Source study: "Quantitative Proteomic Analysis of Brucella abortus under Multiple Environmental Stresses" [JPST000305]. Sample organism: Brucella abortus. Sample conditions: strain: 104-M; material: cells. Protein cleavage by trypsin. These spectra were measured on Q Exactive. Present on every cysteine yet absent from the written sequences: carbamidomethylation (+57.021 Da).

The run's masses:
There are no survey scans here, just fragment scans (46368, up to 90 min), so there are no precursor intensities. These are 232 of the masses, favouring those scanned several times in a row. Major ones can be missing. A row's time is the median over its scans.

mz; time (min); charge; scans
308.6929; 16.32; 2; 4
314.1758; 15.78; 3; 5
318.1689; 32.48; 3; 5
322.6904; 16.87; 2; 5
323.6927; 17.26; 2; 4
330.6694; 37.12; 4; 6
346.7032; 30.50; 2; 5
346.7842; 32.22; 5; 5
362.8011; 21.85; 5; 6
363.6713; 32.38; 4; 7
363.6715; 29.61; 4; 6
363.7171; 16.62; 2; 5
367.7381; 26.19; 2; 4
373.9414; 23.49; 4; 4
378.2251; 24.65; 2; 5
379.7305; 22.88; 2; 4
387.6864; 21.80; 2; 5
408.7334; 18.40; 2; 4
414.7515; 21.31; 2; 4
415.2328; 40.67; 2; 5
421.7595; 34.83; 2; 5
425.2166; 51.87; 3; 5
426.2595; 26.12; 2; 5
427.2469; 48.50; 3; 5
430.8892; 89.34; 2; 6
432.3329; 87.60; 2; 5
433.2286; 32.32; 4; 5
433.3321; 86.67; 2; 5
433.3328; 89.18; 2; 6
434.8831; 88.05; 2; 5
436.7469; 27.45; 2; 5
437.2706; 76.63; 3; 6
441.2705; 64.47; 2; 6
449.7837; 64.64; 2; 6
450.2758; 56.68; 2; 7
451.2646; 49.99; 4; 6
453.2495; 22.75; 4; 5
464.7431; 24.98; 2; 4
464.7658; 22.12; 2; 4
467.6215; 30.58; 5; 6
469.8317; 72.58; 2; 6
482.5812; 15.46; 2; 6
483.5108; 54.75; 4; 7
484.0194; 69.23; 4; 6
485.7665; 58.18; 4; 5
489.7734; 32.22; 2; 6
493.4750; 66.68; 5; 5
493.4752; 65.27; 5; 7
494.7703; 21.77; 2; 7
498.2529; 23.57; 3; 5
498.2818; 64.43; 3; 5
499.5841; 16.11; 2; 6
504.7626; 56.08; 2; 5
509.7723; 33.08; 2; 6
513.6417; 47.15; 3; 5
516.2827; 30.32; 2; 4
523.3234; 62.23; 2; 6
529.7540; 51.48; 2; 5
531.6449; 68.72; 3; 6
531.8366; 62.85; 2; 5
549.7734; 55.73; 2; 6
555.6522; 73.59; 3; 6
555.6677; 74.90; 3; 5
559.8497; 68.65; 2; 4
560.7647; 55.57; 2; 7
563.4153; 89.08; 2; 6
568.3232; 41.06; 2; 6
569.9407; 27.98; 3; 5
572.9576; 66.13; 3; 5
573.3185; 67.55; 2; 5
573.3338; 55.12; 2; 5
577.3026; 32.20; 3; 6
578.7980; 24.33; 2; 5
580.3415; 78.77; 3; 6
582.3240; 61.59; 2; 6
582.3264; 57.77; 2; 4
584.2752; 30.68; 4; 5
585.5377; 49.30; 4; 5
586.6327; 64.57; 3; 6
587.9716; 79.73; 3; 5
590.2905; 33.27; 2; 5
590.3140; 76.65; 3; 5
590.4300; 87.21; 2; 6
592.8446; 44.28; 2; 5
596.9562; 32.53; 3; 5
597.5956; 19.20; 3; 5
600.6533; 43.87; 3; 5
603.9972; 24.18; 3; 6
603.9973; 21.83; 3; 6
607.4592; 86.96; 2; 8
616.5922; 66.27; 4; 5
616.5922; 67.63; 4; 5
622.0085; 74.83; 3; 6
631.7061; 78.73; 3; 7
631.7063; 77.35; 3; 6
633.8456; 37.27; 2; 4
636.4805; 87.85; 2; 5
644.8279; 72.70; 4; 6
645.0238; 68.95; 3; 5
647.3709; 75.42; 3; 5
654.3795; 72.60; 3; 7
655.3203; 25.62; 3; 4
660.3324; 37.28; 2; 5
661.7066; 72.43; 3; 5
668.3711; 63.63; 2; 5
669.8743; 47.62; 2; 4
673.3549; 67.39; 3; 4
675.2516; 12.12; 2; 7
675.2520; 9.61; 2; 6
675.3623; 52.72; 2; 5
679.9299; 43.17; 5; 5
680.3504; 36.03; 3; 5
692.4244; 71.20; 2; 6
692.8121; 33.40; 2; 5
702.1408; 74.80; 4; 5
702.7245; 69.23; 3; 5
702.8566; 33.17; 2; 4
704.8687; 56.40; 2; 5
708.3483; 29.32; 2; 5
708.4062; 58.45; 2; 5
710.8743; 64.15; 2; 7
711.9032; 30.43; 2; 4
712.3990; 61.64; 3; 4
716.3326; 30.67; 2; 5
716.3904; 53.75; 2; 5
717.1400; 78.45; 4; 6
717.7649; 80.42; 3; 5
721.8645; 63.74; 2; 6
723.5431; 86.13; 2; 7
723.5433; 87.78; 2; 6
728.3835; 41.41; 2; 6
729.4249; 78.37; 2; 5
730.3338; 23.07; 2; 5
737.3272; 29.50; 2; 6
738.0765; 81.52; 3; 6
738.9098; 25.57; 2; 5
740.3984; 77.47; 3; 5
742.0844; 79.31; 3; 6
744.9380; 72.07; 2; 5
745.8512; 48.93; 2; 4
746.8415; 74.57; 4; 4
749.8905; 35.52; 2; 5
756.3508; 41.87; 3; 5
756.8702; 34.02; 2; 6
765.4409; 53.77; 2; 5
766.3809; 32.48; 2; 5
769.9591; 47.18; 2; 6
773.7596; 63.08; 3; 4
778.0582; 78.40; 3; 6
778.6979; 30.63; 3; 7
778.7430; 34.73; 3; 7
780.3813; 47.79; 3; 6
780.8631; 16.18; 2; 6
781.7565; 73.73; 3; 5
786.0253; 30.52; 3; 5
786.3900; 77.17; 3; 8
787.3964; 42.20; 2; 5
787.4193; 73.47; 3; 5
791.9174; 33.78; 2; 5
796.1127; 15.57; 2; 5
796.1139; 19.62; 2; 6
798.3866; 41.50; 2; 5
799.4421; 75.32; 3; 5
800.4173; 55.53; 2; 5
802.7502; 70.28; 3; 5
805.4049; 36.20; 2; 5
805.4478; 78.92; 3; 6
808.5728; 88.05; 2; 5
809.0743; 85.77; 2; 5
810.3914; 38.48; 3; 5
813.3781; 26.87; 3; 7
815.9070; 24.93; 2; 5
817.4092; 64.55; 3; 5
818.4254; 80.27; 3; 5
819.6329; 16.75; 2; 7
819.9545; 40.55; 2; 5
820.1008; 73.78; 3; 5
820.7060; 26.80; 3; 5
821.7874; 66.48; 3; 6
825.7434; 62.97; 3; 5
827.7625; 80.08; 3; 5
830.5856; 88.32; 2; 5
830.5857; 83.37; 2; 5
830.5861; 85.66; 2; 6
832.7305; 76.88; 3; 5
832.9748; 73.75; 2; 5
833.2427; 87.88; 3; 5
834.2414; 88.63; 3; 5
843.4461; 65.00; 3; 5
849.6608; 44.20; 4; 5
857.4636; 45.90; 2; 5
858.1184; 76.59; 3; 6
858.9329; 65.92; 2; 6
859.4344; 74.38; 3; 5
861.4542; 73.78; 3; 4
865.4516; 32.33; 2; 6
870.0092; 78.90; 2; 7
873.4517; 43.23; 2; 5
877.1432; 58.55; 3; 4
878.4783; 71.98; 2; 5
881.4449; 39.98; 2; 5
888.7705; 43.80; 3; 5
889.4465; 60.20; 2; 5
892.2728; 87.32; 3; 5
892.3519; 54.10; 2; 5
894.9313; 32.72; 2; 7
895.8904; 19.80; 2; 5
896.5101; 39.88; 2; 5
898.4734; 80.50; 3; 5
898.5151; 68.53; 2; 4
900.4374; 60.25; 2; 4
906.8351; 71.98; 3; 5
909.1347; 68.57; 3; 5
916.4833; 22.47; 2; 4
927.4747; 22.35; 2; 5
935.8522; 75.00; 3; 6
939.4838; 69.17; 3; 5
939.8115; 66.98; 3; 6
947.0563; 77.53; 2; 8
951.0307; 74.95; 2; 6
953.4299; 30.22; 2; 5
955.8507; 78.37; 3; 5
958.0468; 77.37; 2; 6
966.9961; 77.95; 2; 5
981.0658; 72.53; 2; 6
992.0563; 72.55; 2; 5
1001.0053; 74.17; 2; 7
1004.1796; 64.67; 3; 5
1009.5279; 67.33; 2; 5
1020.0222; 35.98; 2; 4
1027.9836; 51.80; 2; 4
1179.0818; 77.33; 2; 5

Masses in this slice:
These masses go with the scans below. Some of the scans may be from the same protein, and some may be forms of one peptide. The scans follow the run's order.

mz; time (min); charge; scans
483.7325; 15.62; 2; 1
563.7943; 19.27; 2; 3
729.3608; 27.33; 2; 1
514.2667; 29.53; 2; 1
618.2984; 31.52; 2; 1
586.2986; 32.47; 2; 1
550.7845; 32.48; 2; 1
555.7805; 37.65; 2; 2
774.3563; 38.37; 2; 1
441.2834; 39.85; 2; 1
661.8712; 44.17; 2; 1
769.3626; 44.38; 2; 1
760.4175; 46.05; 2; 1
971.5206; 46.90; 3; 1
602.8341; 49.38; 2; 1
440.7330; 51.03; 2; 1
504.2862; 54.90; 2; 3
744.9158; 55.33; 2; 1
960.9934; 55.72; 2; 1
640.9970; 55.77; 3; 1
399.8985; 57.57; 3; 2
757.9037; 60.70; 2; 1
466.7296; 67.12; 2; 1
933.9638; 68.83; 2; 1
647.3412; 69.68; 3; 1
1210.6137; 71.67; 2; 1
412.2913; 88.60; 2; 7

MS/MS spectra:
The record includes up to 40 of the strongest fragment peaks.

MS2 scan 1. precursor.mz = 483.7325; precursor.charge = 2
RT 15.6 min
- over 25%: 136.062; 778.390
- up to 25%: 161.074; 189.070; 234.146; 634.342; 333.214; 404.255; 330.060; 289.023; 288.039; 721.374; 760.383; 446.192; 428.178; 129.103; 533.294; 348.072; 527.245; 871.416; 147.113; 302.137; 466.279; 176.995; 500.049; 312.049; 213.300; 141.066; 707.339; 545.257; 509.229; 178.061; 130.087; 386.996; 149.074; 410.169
Assignments:
y1: 147.113
y2: 234.146
y3: 333.214
y4: 404.255
y5: 533.294
y6: 634.342
y7: 721.374
y8: 778.390
b2: 189.070
y1-H2O: 129.103
y1-NH3: 130.087
y8-H2O: 760.383
a2: 161.074
int. TEA: 302.137
Peptide call: GMGSTEAVSK (almost certain, 99%)
Source protein: tRNA pseudouridine synthase B (truB, Q57A98)

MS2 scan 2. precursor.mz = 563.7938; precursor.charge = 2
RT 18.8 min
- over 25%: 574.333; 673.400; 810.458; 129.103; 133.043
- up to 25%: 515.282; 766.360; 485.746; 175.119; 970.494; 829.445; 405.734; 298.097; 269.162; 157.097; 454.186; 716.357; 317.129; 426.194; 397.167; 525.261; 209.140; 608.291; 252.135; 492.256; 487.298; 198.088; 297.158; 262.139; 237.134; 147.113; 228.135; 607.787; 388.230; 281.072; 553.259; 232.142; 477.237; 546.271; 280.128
Assignments:
y1: 175.119
y3: 388.230
y4: 487.298
y5: 574.333
y6: 673.400
y7: 810.458
y7 2+: 405.734
y8: 970.494
y8 2+: 485.746
b2: 157.097
b3: 317.129
b4: 454.186
b5: 553.259
y8-NH3 2+: 477.237
a2: 129.103
a4: 426.194
a5: 525.261
int. HV-CO: 209.140
int. HV: 237.134
int. CH: 298.097
int. VCH: 397.167
immonium C(cam): 133.043
Peptide call: GVCHVSVVNR (almost certain, 99%)
Source protein: Shikimate dehydrogenase (NADP(+)) (aroE, Q57AI9)

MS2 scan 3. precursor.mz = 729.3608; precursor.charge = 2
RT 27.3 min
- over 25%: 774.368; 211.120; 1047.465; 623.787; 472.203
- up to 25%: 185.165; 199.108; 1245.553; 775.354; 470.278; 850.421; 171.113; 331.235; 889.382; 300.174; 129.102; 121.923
Assignments:
y7: 774.368
y8: 889.382
y10: 1047.465
y12: 1245.553
y1-H2O: 129.102
y9-NH3 2+: 472.203
a2: 185.165
int. PT-CO: 171.113
int. PT: 199.108
Peptide call: VLPTSADPAENESK (highly likely, 90%)
Source protein: Sugar ABC transporter, periplasmic sugar-binding protein (BruAb1_1340, Q57CG2)

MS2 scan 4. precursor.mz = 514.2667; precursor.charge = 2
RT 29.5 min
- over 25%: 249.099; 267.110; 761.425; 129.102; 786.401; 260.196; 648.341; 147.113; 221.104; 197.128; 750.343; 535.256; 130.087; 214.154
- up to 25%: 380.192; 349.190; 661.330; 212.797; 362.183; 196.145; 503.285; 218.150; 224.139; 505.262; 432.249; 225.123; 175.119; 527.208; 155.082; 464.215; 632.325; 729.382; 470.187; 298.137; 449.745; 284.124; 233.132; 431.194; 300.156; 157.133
Assignments:
y1: 147.113
y2: 218.150
y3: 349.190
y4: 464.215
y5: 535.256
y6: 648.341
y7: 761.425
y8 2+: 449.745
b2: 267.110
b3: 380.192
y1-H2O: 129.102
y1-NH3: 130.087
b2-H2O: 249.099
b3-H2O: 362.183
b6-H2O: 661.330
p-H2O 2+: 505.262
int. LAD: 300.156
int. LADM: 431.194
Peptide call: EHILADMAK (almost certain, 99%)
Source protein: Shikimate dehydrogenase (NADP(+)) (aroE, Q57AI9)

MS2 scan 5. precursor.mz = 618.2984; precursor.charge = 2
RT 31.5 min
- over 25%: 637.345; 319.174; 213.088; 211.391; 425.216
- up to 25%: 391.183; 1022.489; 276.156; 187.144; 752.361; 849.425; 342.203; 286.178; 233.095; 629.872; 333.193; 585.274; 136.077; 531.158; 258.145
Assignments: nothing assigned
Peptide call: no reliable match

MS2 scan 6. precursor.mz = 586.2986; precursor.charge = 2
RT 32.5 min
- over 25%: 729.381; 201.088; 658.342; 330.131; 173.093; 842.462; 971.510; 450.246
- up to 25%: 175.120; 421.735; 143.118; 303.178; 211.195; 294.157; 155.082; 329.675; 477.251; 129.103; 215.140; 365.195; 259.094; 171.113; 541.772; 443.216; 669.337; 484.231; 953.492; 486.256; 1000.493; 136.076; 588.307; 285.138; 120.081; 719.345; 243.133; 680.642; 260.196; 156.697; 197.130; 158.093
Assignments:
y1: 175.120
y3: 303.178
y4: 450.246
y5 2+: 294.157
y6: 658.342
y6 2+: 329.675
y7: 729.381
y7 2+: 365.195
y8: 842.462
y8 2+: 421.735
y9: 971.510
y9 2+: 486.256
b2: 201.088
b3: 330.131
b4: 443.216
y1-NH3: 158.093
y9-H2O: 953.492
y9-H2O 2+: 477.251
y10-H2O 2+: 541.772
a2: 173.093
int. EL-CO: 215.140
int. EL: 243.133
int. EE: 259.094
int. HF: 285.138
immonium F: 120.081
Peptide call: AEELAAHFGAR (almost certain, 99%)
Source protein: Shikimate dehydrogenase (NADP(+)) (aroE, Q57AI9)

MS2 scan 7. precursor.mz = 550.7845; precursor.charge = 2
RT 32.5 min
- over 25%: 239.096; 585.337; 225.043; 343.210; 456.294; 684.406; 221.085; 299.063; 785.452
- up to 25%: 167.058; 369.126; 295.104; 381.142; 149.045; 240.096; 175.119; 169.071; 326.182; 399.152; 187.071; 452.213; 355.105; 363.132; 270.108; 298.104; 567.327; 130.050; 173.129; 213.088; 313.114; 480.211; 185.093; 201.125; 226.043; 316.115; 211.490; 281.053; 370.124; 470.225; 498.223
Assignments:
y1: 175.119
y3: 343.210
y4: 456.294
y5: 585.337
y6: 684.406
y7: 785.452
b2: 187.071
b3: 316.115
y3-NH3: 326.182
y5-H2O: 567.327
b3-H2O: 298.104
b4-H2O: 399.152
b5-H2O: 498.223
Peptide call: EGETVEIPAR (almost certain, 99%)
Source protein: tRNA pseudouridine synthase B (truB, Q57A98)

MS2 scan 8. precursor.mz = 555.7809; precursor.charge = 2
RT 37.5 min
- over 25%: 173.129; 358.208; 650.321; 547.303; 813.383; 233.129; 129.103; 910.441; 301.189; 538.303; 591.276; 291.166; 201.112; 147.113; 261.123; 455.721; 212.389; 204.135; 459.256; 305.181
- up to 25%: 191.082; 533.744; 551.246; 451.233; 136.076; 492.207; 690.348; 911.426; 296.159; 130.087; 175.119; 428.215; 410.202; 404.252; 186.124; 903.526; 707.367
Assignments:
y1: 147.113
y3: 305.181
y5: 551.246
y6: 650.321
y7: 813.383
y8: 910.441
y8 2+: 455.721
y1-H2O: 129.103
y1-NH3: 130.087
a2: 173.129
immonium Y: 136.076
Peptide call: TVPYVMDGTK (almost certain, 99%)
Source protein: tRNA pseudouridine synthase B (truB, Q57A98)

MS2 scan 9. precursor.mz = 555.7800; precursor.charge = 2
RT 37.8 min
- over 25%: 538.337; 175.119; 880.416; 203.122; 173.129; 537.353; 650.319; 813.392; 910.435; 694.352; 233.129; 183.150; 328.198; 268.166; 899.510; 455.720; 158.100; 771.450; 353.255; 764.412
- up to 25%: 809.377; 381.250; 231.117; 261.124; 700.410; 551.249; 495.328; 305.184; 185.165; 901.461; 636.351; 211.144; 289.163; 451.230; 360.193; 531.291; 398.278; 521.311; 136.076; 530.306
The same precursor as scan 8 and at about the same time. Shared peaks include scan 8's y3, y5, y6, y7, y8 and y8 2+.
Assignments:
y3: 305.184
y5: 551.249
y6: 650.319
y7: 813.392
y8: 910.435
y8 2+: 455.720
a2: 173.129
int. VPY: 360.193
immonium Y: 136.076
Peptide call: TVPYVMDGTK (almost certain, 99%)
Source protein: tRNA pseudouridine synthase B (truB, Q57A98)
Likely also present: MVADYIENR (2+), giving y1 175.119, b2 231.117, y2 289.163, y4 531.291, y5 694.352, y6 809.377, y7 880.416

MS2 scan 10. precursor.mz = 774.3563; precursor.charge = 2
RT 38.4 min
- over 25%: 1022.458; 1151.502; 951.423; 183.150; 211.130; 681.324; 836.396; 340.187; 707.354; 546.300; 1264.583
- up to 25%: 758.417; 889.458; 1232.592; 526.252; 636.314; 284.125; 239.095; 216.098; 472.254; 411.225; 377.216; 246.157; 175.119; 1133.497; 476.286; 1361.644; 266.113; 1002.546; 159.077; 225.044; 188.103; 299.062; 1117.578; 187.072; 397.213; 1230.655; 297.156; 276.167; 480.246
Assignments:
y1: 175.119
y2: 276.167
y3: 377.216
y4: 476.286
y5: 636.314
y6: 707.354
y7: 836.396
y8: 951.423
y9: 1022.458
y10: 1151.502
y11: 1264.583
y12: 1361.644
y12 2+: 681.324
b2: 187.072
b3: 284.125
b4: 397.213
b5: 526.252
y10-H2O: 1133.497
b3-H2O: 266.113
a2: 159.077
int. PLE: 340.187
int. APLE: 411.225
Peptide call: DAPLEADEACVTTR (almost certain, 99%)
Source protein: tRNA pseudouridine synthase B (truB, Q57A98)
Likely also present: NTVDDLMGTKPEAR (2+), giving b2 216.098, y2 246.157, y4 472.254, y7 758.417, y8 889.458, y9 1002.546, y11 1232.592

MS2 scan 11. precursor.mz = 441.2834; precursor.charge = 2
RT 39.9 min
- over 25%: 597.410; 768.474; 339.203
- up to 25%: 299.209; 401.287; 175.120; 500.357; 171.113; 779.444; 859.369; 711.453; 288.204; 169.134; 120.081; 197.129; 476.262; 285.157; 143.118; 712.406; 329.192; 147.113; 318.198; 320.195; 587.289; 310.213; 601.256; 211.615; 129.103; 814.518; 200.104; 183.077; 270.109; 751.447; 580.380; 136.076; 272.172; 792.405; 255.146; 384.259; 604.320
Assignments:
y1: 175.120
y2: 288.204
y3: 401.287
y4: 500.357
y5: 597.410
y5 2+: 299.209
y6: 711.453
y7: 768.474
b2: 171.113
b3: 285.157
y3-NH3: 384.259
y5-NH3: 580.380
y7-NH3: 751.447
a2: 143.118
int. PV-CO: 169.134
int. PV: 197.129
int. PVI: 310.213
Peptide call: LGNPVILR (almost certain, 99%)
Source protein: tRNA pseudouridine synthase B (truB, Q57A98)

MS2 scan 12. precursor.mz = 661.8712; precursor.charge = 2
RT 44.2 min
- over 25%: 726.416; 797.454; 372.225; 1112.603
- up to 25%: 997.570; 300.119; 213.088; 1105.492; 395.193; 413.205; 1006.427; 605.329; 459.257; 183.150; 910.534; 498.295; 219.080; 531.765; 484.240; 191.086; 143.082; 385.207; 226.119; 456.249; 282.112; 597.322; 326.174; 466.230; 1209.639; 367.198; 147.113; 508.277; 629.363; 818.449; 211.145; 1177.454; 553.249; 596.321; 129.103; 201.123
Assignments:
y1: 147.113
y3: 372.225
y4: 459.257
y6: 629.363
y7: 726.416
y8: 797.454
y9: 910.534
y10: 997.570
y11: 1112.603
y12 2+: 605.329
b2: 211.145
b3: 326.174
b4: 413.205
b6: 597.322
y1-H2O: 129.103
y12-H2O 2+: 596.321
b4-H2O: 395.193
b5-H2O: 508.277
a2: 183.150
a4: 385.207
int. SI: 201.123
int. PD: 213.088
int. PQ: 226.119
int. PDS-H2O: 282.112
int. PDS: 300.119
int. PDSIA: 484.240
Peptide call: LPDSIAPGLSPQK (almost certain, 99%)
Source protein: LexA repressor (lexA, Q57CZ5)

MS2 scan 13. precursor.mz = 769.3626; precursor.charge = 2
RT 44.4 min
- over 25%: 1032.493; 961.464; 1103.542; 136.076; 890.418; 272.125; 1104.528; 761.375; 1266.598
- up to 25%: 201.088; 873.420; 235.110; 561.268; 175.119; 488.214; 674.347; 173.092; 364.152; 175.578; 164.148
Assignments:
y1: 175.119
y5: 561.268
y6: 674.347
y7: 761.375
y8: 890.418
y9: 961.464
y10: 1032.493
y11: 1103.542
y12: 1266.598
b2: 201.088
b3: 272.125
b5-H2O: 488.214
a2: 173.092
int. AY: 235.110
immonium Y: 136.076
Peptide call: EAAYAAAESLDEAAR (almost certain, 99%)
Source protein: Shikimate dehydrogenase (NADP(+)) (aroE, Q57AI9)

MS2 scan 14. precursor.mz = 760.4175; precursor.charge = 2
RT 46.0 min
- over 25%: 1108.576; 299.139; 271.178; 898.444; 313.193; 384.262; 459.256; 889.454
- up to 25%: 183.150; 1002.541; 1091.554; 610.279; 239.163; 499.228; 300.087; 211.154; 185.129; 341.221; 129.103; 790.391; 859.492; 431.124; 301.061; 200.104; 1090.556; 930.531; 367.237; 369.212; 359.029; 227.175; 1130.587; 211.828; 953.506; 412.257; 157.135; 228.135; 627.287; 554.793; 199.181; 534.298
Assignments:
y4: 499.228
y5: 627.287
y8: 898.444
y10: 1108.576
y10 2+: 554.793
b2: 185.129
b5: 412.257
y10-NH3: 1091.554
a2: 157.135
a5: 384.262
int. AAG: 200.104
int. AGV: 228.135
int. GVPI: 367.237
int. PISA: 369.212
Peptide call: IAAGVPISAIQNQTH (highly likely, 90%)
Source protein: LexA repressor (lexA, Q57CZ5)

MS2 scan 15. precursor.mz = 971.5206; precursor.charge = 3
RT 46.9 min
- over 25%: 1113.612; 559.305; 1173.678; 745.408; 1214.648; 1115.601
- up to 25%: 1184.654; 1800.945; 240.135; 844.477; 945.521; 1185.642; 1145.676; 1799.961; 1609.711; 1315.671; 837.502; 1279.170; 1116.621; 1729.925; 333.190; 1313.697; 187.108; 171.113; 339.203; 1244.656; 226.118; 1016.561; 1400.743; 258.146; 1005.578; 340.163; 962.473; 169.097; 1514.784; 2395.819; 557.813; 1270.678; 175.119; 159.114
Assignments:
y1: 175.119
y5: 559.305
y7: 745.408
y8: 844.477
y9: 945.521
y10: 1016.561
y11: 1113.612
y12: 1184.654
y13: 1313.697
y14: 1400.743
y15: 1514.784
y24 2+: 1214.648
b2: 171.113
b3: 258.146
b8: 837.502
b10: 1005.578
b12: 1173.678
b18: 1799.961
b3-H2O: 240.135
b4-H2O: 339.203
int. SV-CO: 159.114
int. PA: 169.097
int. SV: 187.108
int. QP: 226.118
int. PQN: 340.163
Peptide call: VASVQPVRPAPAPQNSEAPATVSVPVMGR (almost certain, 99%)
Source protein: LexA repressor (lexA, Q57CZ5)

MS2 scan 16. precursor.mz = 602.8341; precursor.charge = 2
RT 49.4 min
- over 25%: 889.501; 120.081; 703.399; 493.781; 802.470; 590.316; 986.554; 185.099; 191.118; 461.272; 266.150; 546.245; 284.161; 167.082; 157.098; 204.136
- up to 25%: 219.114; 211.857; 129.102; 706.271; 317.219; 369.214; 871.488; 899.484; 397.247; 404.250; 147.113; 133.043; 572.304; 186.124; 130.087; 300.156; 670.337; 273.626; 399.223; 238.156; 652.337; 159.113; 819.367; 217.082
Assignments:
y1: 147.113
y2: 204.136
y3: 317.219
y4: 404.250
y5: 461.272
y6: 590.316
y7: 703.399
y8: 802.470
y9: 889.501
y10: 986.554
y10 2+: 493.781
b2: 219.114
y1-H2O: 129.102
y1-NH3: 130.087
y2-H2O: 186.124
y6-H2O: 572.304
y9-H2O: 871.488
a2: 191.118
int. PSV-H2O: 266.150
int. PSV: 284.161
int. IEG: 300.156
int. PSVI: 397.247
int. VIEG: 399.223
immonium F: 120.081
Peptide call: FAPSVIEGSLGK (almost certain, 99%)
Source protein: LexA repressor (lexA, Q57CZ5)

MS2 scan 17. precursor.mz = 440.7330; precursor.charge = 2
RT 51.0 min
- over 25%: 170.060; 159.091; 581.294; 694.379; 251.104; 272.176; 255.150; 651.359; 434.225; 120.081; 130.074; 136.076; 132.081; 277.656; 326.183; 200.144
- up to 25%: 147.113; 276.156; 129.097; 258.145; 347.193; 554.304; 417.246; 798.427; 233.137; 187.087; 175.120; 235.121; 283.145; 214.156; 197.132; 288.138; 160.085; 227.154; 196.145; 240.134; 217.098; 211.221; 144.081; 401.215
Assignments:
y1: 147.113
y2: 276.156
y3: 347.193
y4: 434.225
y5: 581.294
y6: 694.379
y2-H2O: 258.145
a2: 272.176
immonium F: 120.081
immonium W: 159.091
Peptide call: WLFSAEK (almost certain, 99%)
Source protein: tRNA pseudouridine synthase B (truB, Q57A98)
Likely also present: DYQIFPHIER (3+), giving y1 175.120, y3 417.246, y4 554.304, y5 651.359, y6 798.427

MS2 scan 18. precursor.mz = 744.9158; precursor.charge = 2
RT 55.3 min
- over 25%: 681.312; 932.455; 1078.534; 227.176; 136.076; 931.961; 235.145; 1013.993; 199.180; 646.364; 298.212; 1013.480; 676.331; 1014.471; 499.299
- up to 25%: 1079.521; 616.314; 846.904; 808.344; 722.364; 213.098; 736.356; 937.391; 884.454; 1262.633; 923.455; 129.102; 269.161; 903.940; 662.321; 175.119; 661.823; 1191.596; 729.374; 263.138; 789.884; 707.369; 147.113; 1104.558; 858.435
Assignments:
y1: 147.113
y5: 616.314
y7: 858.435
y9: 1078.534
y10: 1191.596
y11: 1262.633
b2: 227.176
b3: 298.212
y1-H2O: 129.102
a2: 199.180
immonium Y: 136.076
Peptide call: LLAIGYIEHGQFK (almost certain, 99%)
Source protein: tRNA pseudouridine synthase B (truB, Q57A98)

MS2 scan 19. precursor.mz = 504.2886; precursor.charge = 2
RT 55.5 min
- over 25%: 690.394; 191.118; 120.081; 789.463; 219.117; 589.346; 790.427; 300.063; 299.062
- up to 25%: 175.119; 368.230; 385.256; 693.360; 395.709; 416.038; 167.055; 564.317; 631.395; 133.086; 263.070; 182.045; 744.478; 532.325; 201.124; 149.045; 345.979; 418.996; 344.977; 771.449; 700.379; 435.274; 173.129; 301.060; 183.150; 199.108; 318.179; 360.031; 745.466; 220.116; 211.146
Assignments:
y1: 175.119
y3: 385.256
y4: 532.325
y5: 589.346
y6: 690.394
y7: 789.463
b3: 318.179
y3-NH3: 368.230
y7-H2O: 771.449
a2: 191.118
int. VT-CO: 173.129
int. PI-CO: 183.150
int. VT: 201.124
int. PI: 211.146
immonium F: 120.081
Peptide call: AFVTGFPIR (almost certain, 99%)
Source protein: Shikimate dehydrogenase (NADP(+)) (aroE, Q57AI9)

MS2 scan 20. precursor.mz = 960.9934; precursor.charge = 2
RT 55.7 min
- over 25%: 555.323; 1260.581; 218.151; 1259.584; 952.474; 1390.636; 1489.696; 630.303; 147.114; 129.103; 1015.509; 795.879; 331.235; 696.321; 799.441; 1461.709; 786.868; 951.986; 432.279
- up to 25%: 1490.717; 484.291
Assignments:
y1: 147.114
y2: 218.151
y3: 331.235
y4: 432.279
b4: 484.291
b5: 555.323
b7: 799.441
b9: 1015.509
b11: 1259.584
b11 2+: 630.303
b12: 1390.636
b13: 1489.696
b14 2+: 795.879
y1-H2O: 129.103
b14-H2O 2+: 786.868
a13: 1461.709
p-H2O 2+: 951.986
p-NH3 2+: 952.474
b11 isotope: 1260.581
Peptide call: RVEVAPFTDEDMVTLAK (almost certain, 99%)
Source protein: tRNA pseudouridine synthase B (truB, Q57A98)

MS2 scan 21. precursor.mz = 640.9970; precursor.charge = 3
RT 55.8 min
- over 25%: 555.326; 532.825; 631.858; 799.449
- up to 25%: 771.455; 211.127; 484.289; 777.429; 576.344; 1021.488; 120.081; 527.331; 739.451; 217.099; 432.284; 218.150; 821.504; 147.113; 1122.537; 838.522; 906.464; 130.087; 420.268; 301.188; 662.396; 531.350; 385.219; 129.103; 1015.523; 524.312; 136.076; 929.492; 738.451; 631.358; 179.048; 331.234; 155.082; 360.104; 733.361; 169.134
Same neutral mass as scan 20, at another charge and at about the same time. The peaks in common include scan 20's b4, b5, b7, b9, y1, y2, y3 and y4.
Assignments:
y1: 147.113
y2: 218.150
y3: 331.234
y4: 432.284
y5: 531.350
y6: 662.396
y7: 777.429
y8: 906.464
y9: 1021.488
y10: 1122.537
b3: 385.219
b4: 484.289
b5: 555.326
b7: 799.449
b9: 1015.523
y1-H2O: 129.103
y1-NH3: 130.087
a5: 527.331
a7: 771.455
int. DED: 360.104
immonium F: 120.081
Peptide call: RVEVAPFTDEDMVTLAK (almost certain, 99%)
Source protein: tRNA pseudouridine synthase B (truB, Q57A98)

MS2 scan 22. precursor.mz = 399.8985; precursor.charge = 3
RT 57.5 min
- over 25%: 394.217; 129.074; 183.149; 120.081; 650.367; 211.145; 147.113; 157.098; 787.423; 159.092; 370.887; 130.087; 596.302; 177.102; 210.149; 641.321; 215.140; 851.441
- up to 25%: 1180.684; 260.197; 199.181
Assignments:
y1: 147.113
y2: 260.197
y5: 650.367
y6: 787.423
y6 2+: 394.217
y9 3+: 370.887
y1-NH3: 130.087
a2: 157.098
int. PL-CO: 183.149
int. PL: 211.145
immonium F: 120.081
immonium W: 159.092
Peptide call: SPLIHGFWLK (highly likely, 90%)
Source protein: Shikimate dehydrogenase (NADP(+)) (aroE, Q57AI9)

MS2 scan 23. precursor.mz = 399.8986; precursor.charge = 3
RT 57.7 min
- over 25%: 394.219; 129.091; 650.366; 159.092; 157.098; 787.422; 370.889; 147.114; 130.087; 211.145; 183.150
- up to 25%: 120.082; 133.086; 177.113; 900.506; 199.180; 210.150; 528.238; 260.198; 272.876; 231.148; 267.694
The same precursor as scan 22 and at about the same time. Shared peaks include scan 22's y1, y2, y5, y6, y6 2+ and y9 3+.
Assignments:
y1: 147.114
y2: 260.198
y5: 650.366
y6: 787.422
y6 2+: 394.219
y7: 900.506
y9 3+: 370.889
y1-NH3: 130.087
a2: 157.098
int. PL-CO: 183.150
int. PL: 211.145
int. HGFW: 528.238
immonium F: 120.082
immonium W: 159.092
Peptide call: SPLIHGFWLK (almost certain, 99%)
Source protein: Shikimate dehydrogenase (NADP(+)) (aroE, Q57AI9)

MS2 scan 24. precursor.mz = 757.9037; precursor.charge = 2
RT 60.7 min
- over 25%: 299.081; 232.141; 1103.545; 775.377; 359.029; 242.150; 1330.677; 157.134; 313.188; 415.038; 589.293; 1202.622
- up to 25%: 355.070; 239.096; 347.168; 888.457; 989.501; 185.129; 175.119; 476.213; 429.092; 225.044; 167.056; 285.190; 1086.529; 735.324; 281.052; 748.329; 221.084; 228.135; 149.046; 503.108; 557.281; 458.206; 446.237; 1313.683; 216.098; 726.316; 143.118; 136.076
Assignments:
y1: 175.119
y2: 232.141
y3: 347.168
y4: 476.213
y5: 589.293
y6: 775.377
y7: 888.457
y8: 989.501
y9: 1103.545
y10: 1202.622
y12: 1330.677
b2: 185.129
b3: 242.150
b4: 313.188
y4-H2O: 458.206
y9-NH3: 1086.529
a2: 157.134
a4: 285.190
int. NT: 216.098
int. GAV: 228.135
Peptide call: AIGAVNTLWLEN(deam)GR (almost certain, 99%)
Source protein: Shikimate dehydrogenase (NADP(+)) (aroE, Q57AI9)

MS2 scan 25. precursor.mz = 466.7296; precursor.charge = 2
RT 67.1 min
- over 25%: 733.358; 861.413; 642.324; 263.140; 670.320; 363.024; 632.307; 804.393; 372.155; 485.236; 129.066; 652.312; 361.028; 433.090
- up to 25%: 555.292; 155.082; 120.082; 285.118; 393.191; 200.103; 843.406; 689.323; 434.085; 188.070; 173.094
Assignments: nothing assigned
Peptide call: unidentified

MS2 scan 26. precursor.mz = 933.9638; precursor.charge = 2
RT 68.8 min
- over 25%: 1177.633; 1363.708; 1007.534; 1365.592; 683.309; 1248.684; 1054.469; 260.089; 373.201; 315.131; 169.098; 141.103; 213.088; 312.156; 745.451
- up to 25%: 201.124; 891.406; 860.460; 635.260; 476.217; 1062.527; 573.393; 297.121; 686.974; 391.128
Assignments:
y5: 573.393
y7: 745.451
y8: 860.460
y9: 1007.534
y11: 1177.633
y12: 1248.684
y13: 1363.708
b3: 260.089
b4: 391.128
int. TV: 201.124
Peptide call: GDSMIDAGIFDGDTVIIK (almost certain, 99%)
Source protein: LexA repressor (lexA, Q57CZ5)

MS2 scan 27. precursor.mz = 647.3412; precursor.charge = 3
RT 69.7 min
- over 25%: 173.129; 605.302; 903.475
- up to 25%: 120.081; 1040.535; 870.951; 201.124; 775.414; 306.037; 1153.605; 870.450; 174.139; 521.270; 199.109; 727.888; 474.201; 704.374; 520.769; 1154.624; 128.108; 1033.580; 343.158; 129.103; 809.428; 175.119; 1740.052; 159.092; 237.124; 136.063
Assignments:
y1: 175.119
y5: 605.302
y6: 704.374
y7: 775.414
y8: 903.475
y9: 1040.535
y9 2+: 520.769
y10: 1153.605
y13 2+: 727.888
y16 2+: 870.450
b2: 201.124
a2: 173.129
immonium F: 120.081
y16 2+ isotope: 870.951
Peptide call: TVDGLGMLLHQAVPGFER (almost certain, 99%)
Source protein: Shikimate dehydrogenase (NADP(+)) (aroE, Q57AI9)

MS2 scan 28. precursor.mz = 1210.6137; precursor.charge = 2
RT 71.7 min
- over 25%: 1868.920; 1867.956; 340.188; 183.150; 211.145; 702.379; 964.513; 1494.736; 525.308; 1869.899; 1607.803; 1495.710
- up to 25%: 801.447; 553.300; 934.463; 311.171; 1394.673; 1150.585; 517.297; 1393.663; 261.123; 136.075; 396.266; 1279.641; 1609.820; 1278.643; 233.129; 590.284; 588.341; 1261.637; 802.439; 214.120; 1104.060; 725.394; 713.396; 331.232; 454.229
Assignments: nothing assigned
Peptide call: unidentified

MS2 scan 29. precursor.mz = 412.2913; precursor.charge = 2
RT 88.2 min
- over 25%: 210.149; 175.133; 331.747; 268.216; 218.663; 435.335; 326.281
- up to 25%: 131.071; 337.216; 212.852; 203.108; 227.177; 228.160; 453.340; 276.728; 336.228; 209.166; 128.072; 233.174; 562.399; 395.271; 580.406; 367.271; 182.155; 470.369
Assignments: nothing assigned
Peptide call: unassigned

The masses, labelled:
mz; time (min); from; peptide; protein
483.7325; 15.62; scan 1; GMGSTEAVSK; truB
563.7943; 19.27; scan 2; GVCHVSVVNR; aroE
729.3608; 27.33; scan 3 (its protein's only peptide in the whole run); VLPTSADPAENESK; Sugar ABC transporter, periplasmic sugar-binding protein (Q57CG2) (rests on one peptide)
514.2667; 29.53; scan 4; EHILADMAK; aroE
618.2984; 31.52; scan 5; unknown; -
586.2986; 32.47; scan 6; AEELAAHFGAR; aroE
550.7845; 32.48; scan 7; EGETVEIPAR; truB
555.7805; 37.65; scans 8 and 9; TVPYVMDGTK; truB
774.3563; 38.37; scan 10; DAPLEADEACVTTR; truB
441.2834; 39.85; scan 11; LGNPVILR; truB
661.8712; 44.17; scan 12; LPDSIAPGLSPQK; lexA
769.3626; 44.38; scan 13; EAAYAAAESLDEAAR; aroE
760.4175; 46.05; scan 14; IAAGVPISAIQNQTH; lexA
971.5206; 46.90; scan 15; VASVQPVRPAPAPQNSEAPATVSVPVMGR; lexA
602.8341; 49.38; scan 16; FAPSVIEGSLGK; lexA
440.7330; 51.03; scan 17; WLFSAEK; truB
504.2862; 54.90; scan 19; AFVTGFPIR; aroE
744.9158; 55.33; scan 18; LLAIGYIEHGQFK; truB
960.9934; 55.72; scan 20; RVEVAPFTDEDMVTLAK; truB
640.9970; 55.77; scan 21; RVEVAPFTDEDMVTLAK; truB
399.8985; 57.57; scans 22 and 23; SPLIHGFWLK; aroE
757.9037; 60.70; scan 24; AIGAVNTLWLEN(deam)GR; aroE
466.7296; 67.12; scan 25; unknown; -
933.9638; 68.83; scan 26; GDSMIDAGIFDGDTVIIK; lexA
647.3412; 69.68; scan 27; TVDGLGMLLHQAVPGFER; aroE
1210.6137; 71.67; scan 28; unknown; -
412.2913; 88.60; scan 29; unknown; -

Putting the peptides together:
- Scans 1, 7, 8, 9, 10, 11, 17, 18, 20 and 21: 8 peptides of tRNA pseudouridine synthase B (truB, Q57A98). These scans cover residues 23-32, 35-41, 66-75, 143-152, 204-220, 278-285, 288-301 and 304-316 of its 324 residues.
- Scans 2, 4, 6, 13, 19, 22, 23, 24 and 27: 8 peptides of Shikimate dehydrogenase (NADP(+)) (aroE, Q57AI9). These scans cover residues 12-20, 24-33, 74-102, 150-159, 164-174, 246-263 and 277-285 of its 289 residues.
- Scans 12, 14, 15, 16 and 26: 5 peptides of LexA repressor (lexA, Q57CZ5). These scans cover residues 69-81, 83-138 and 159-176 of its 240 residues.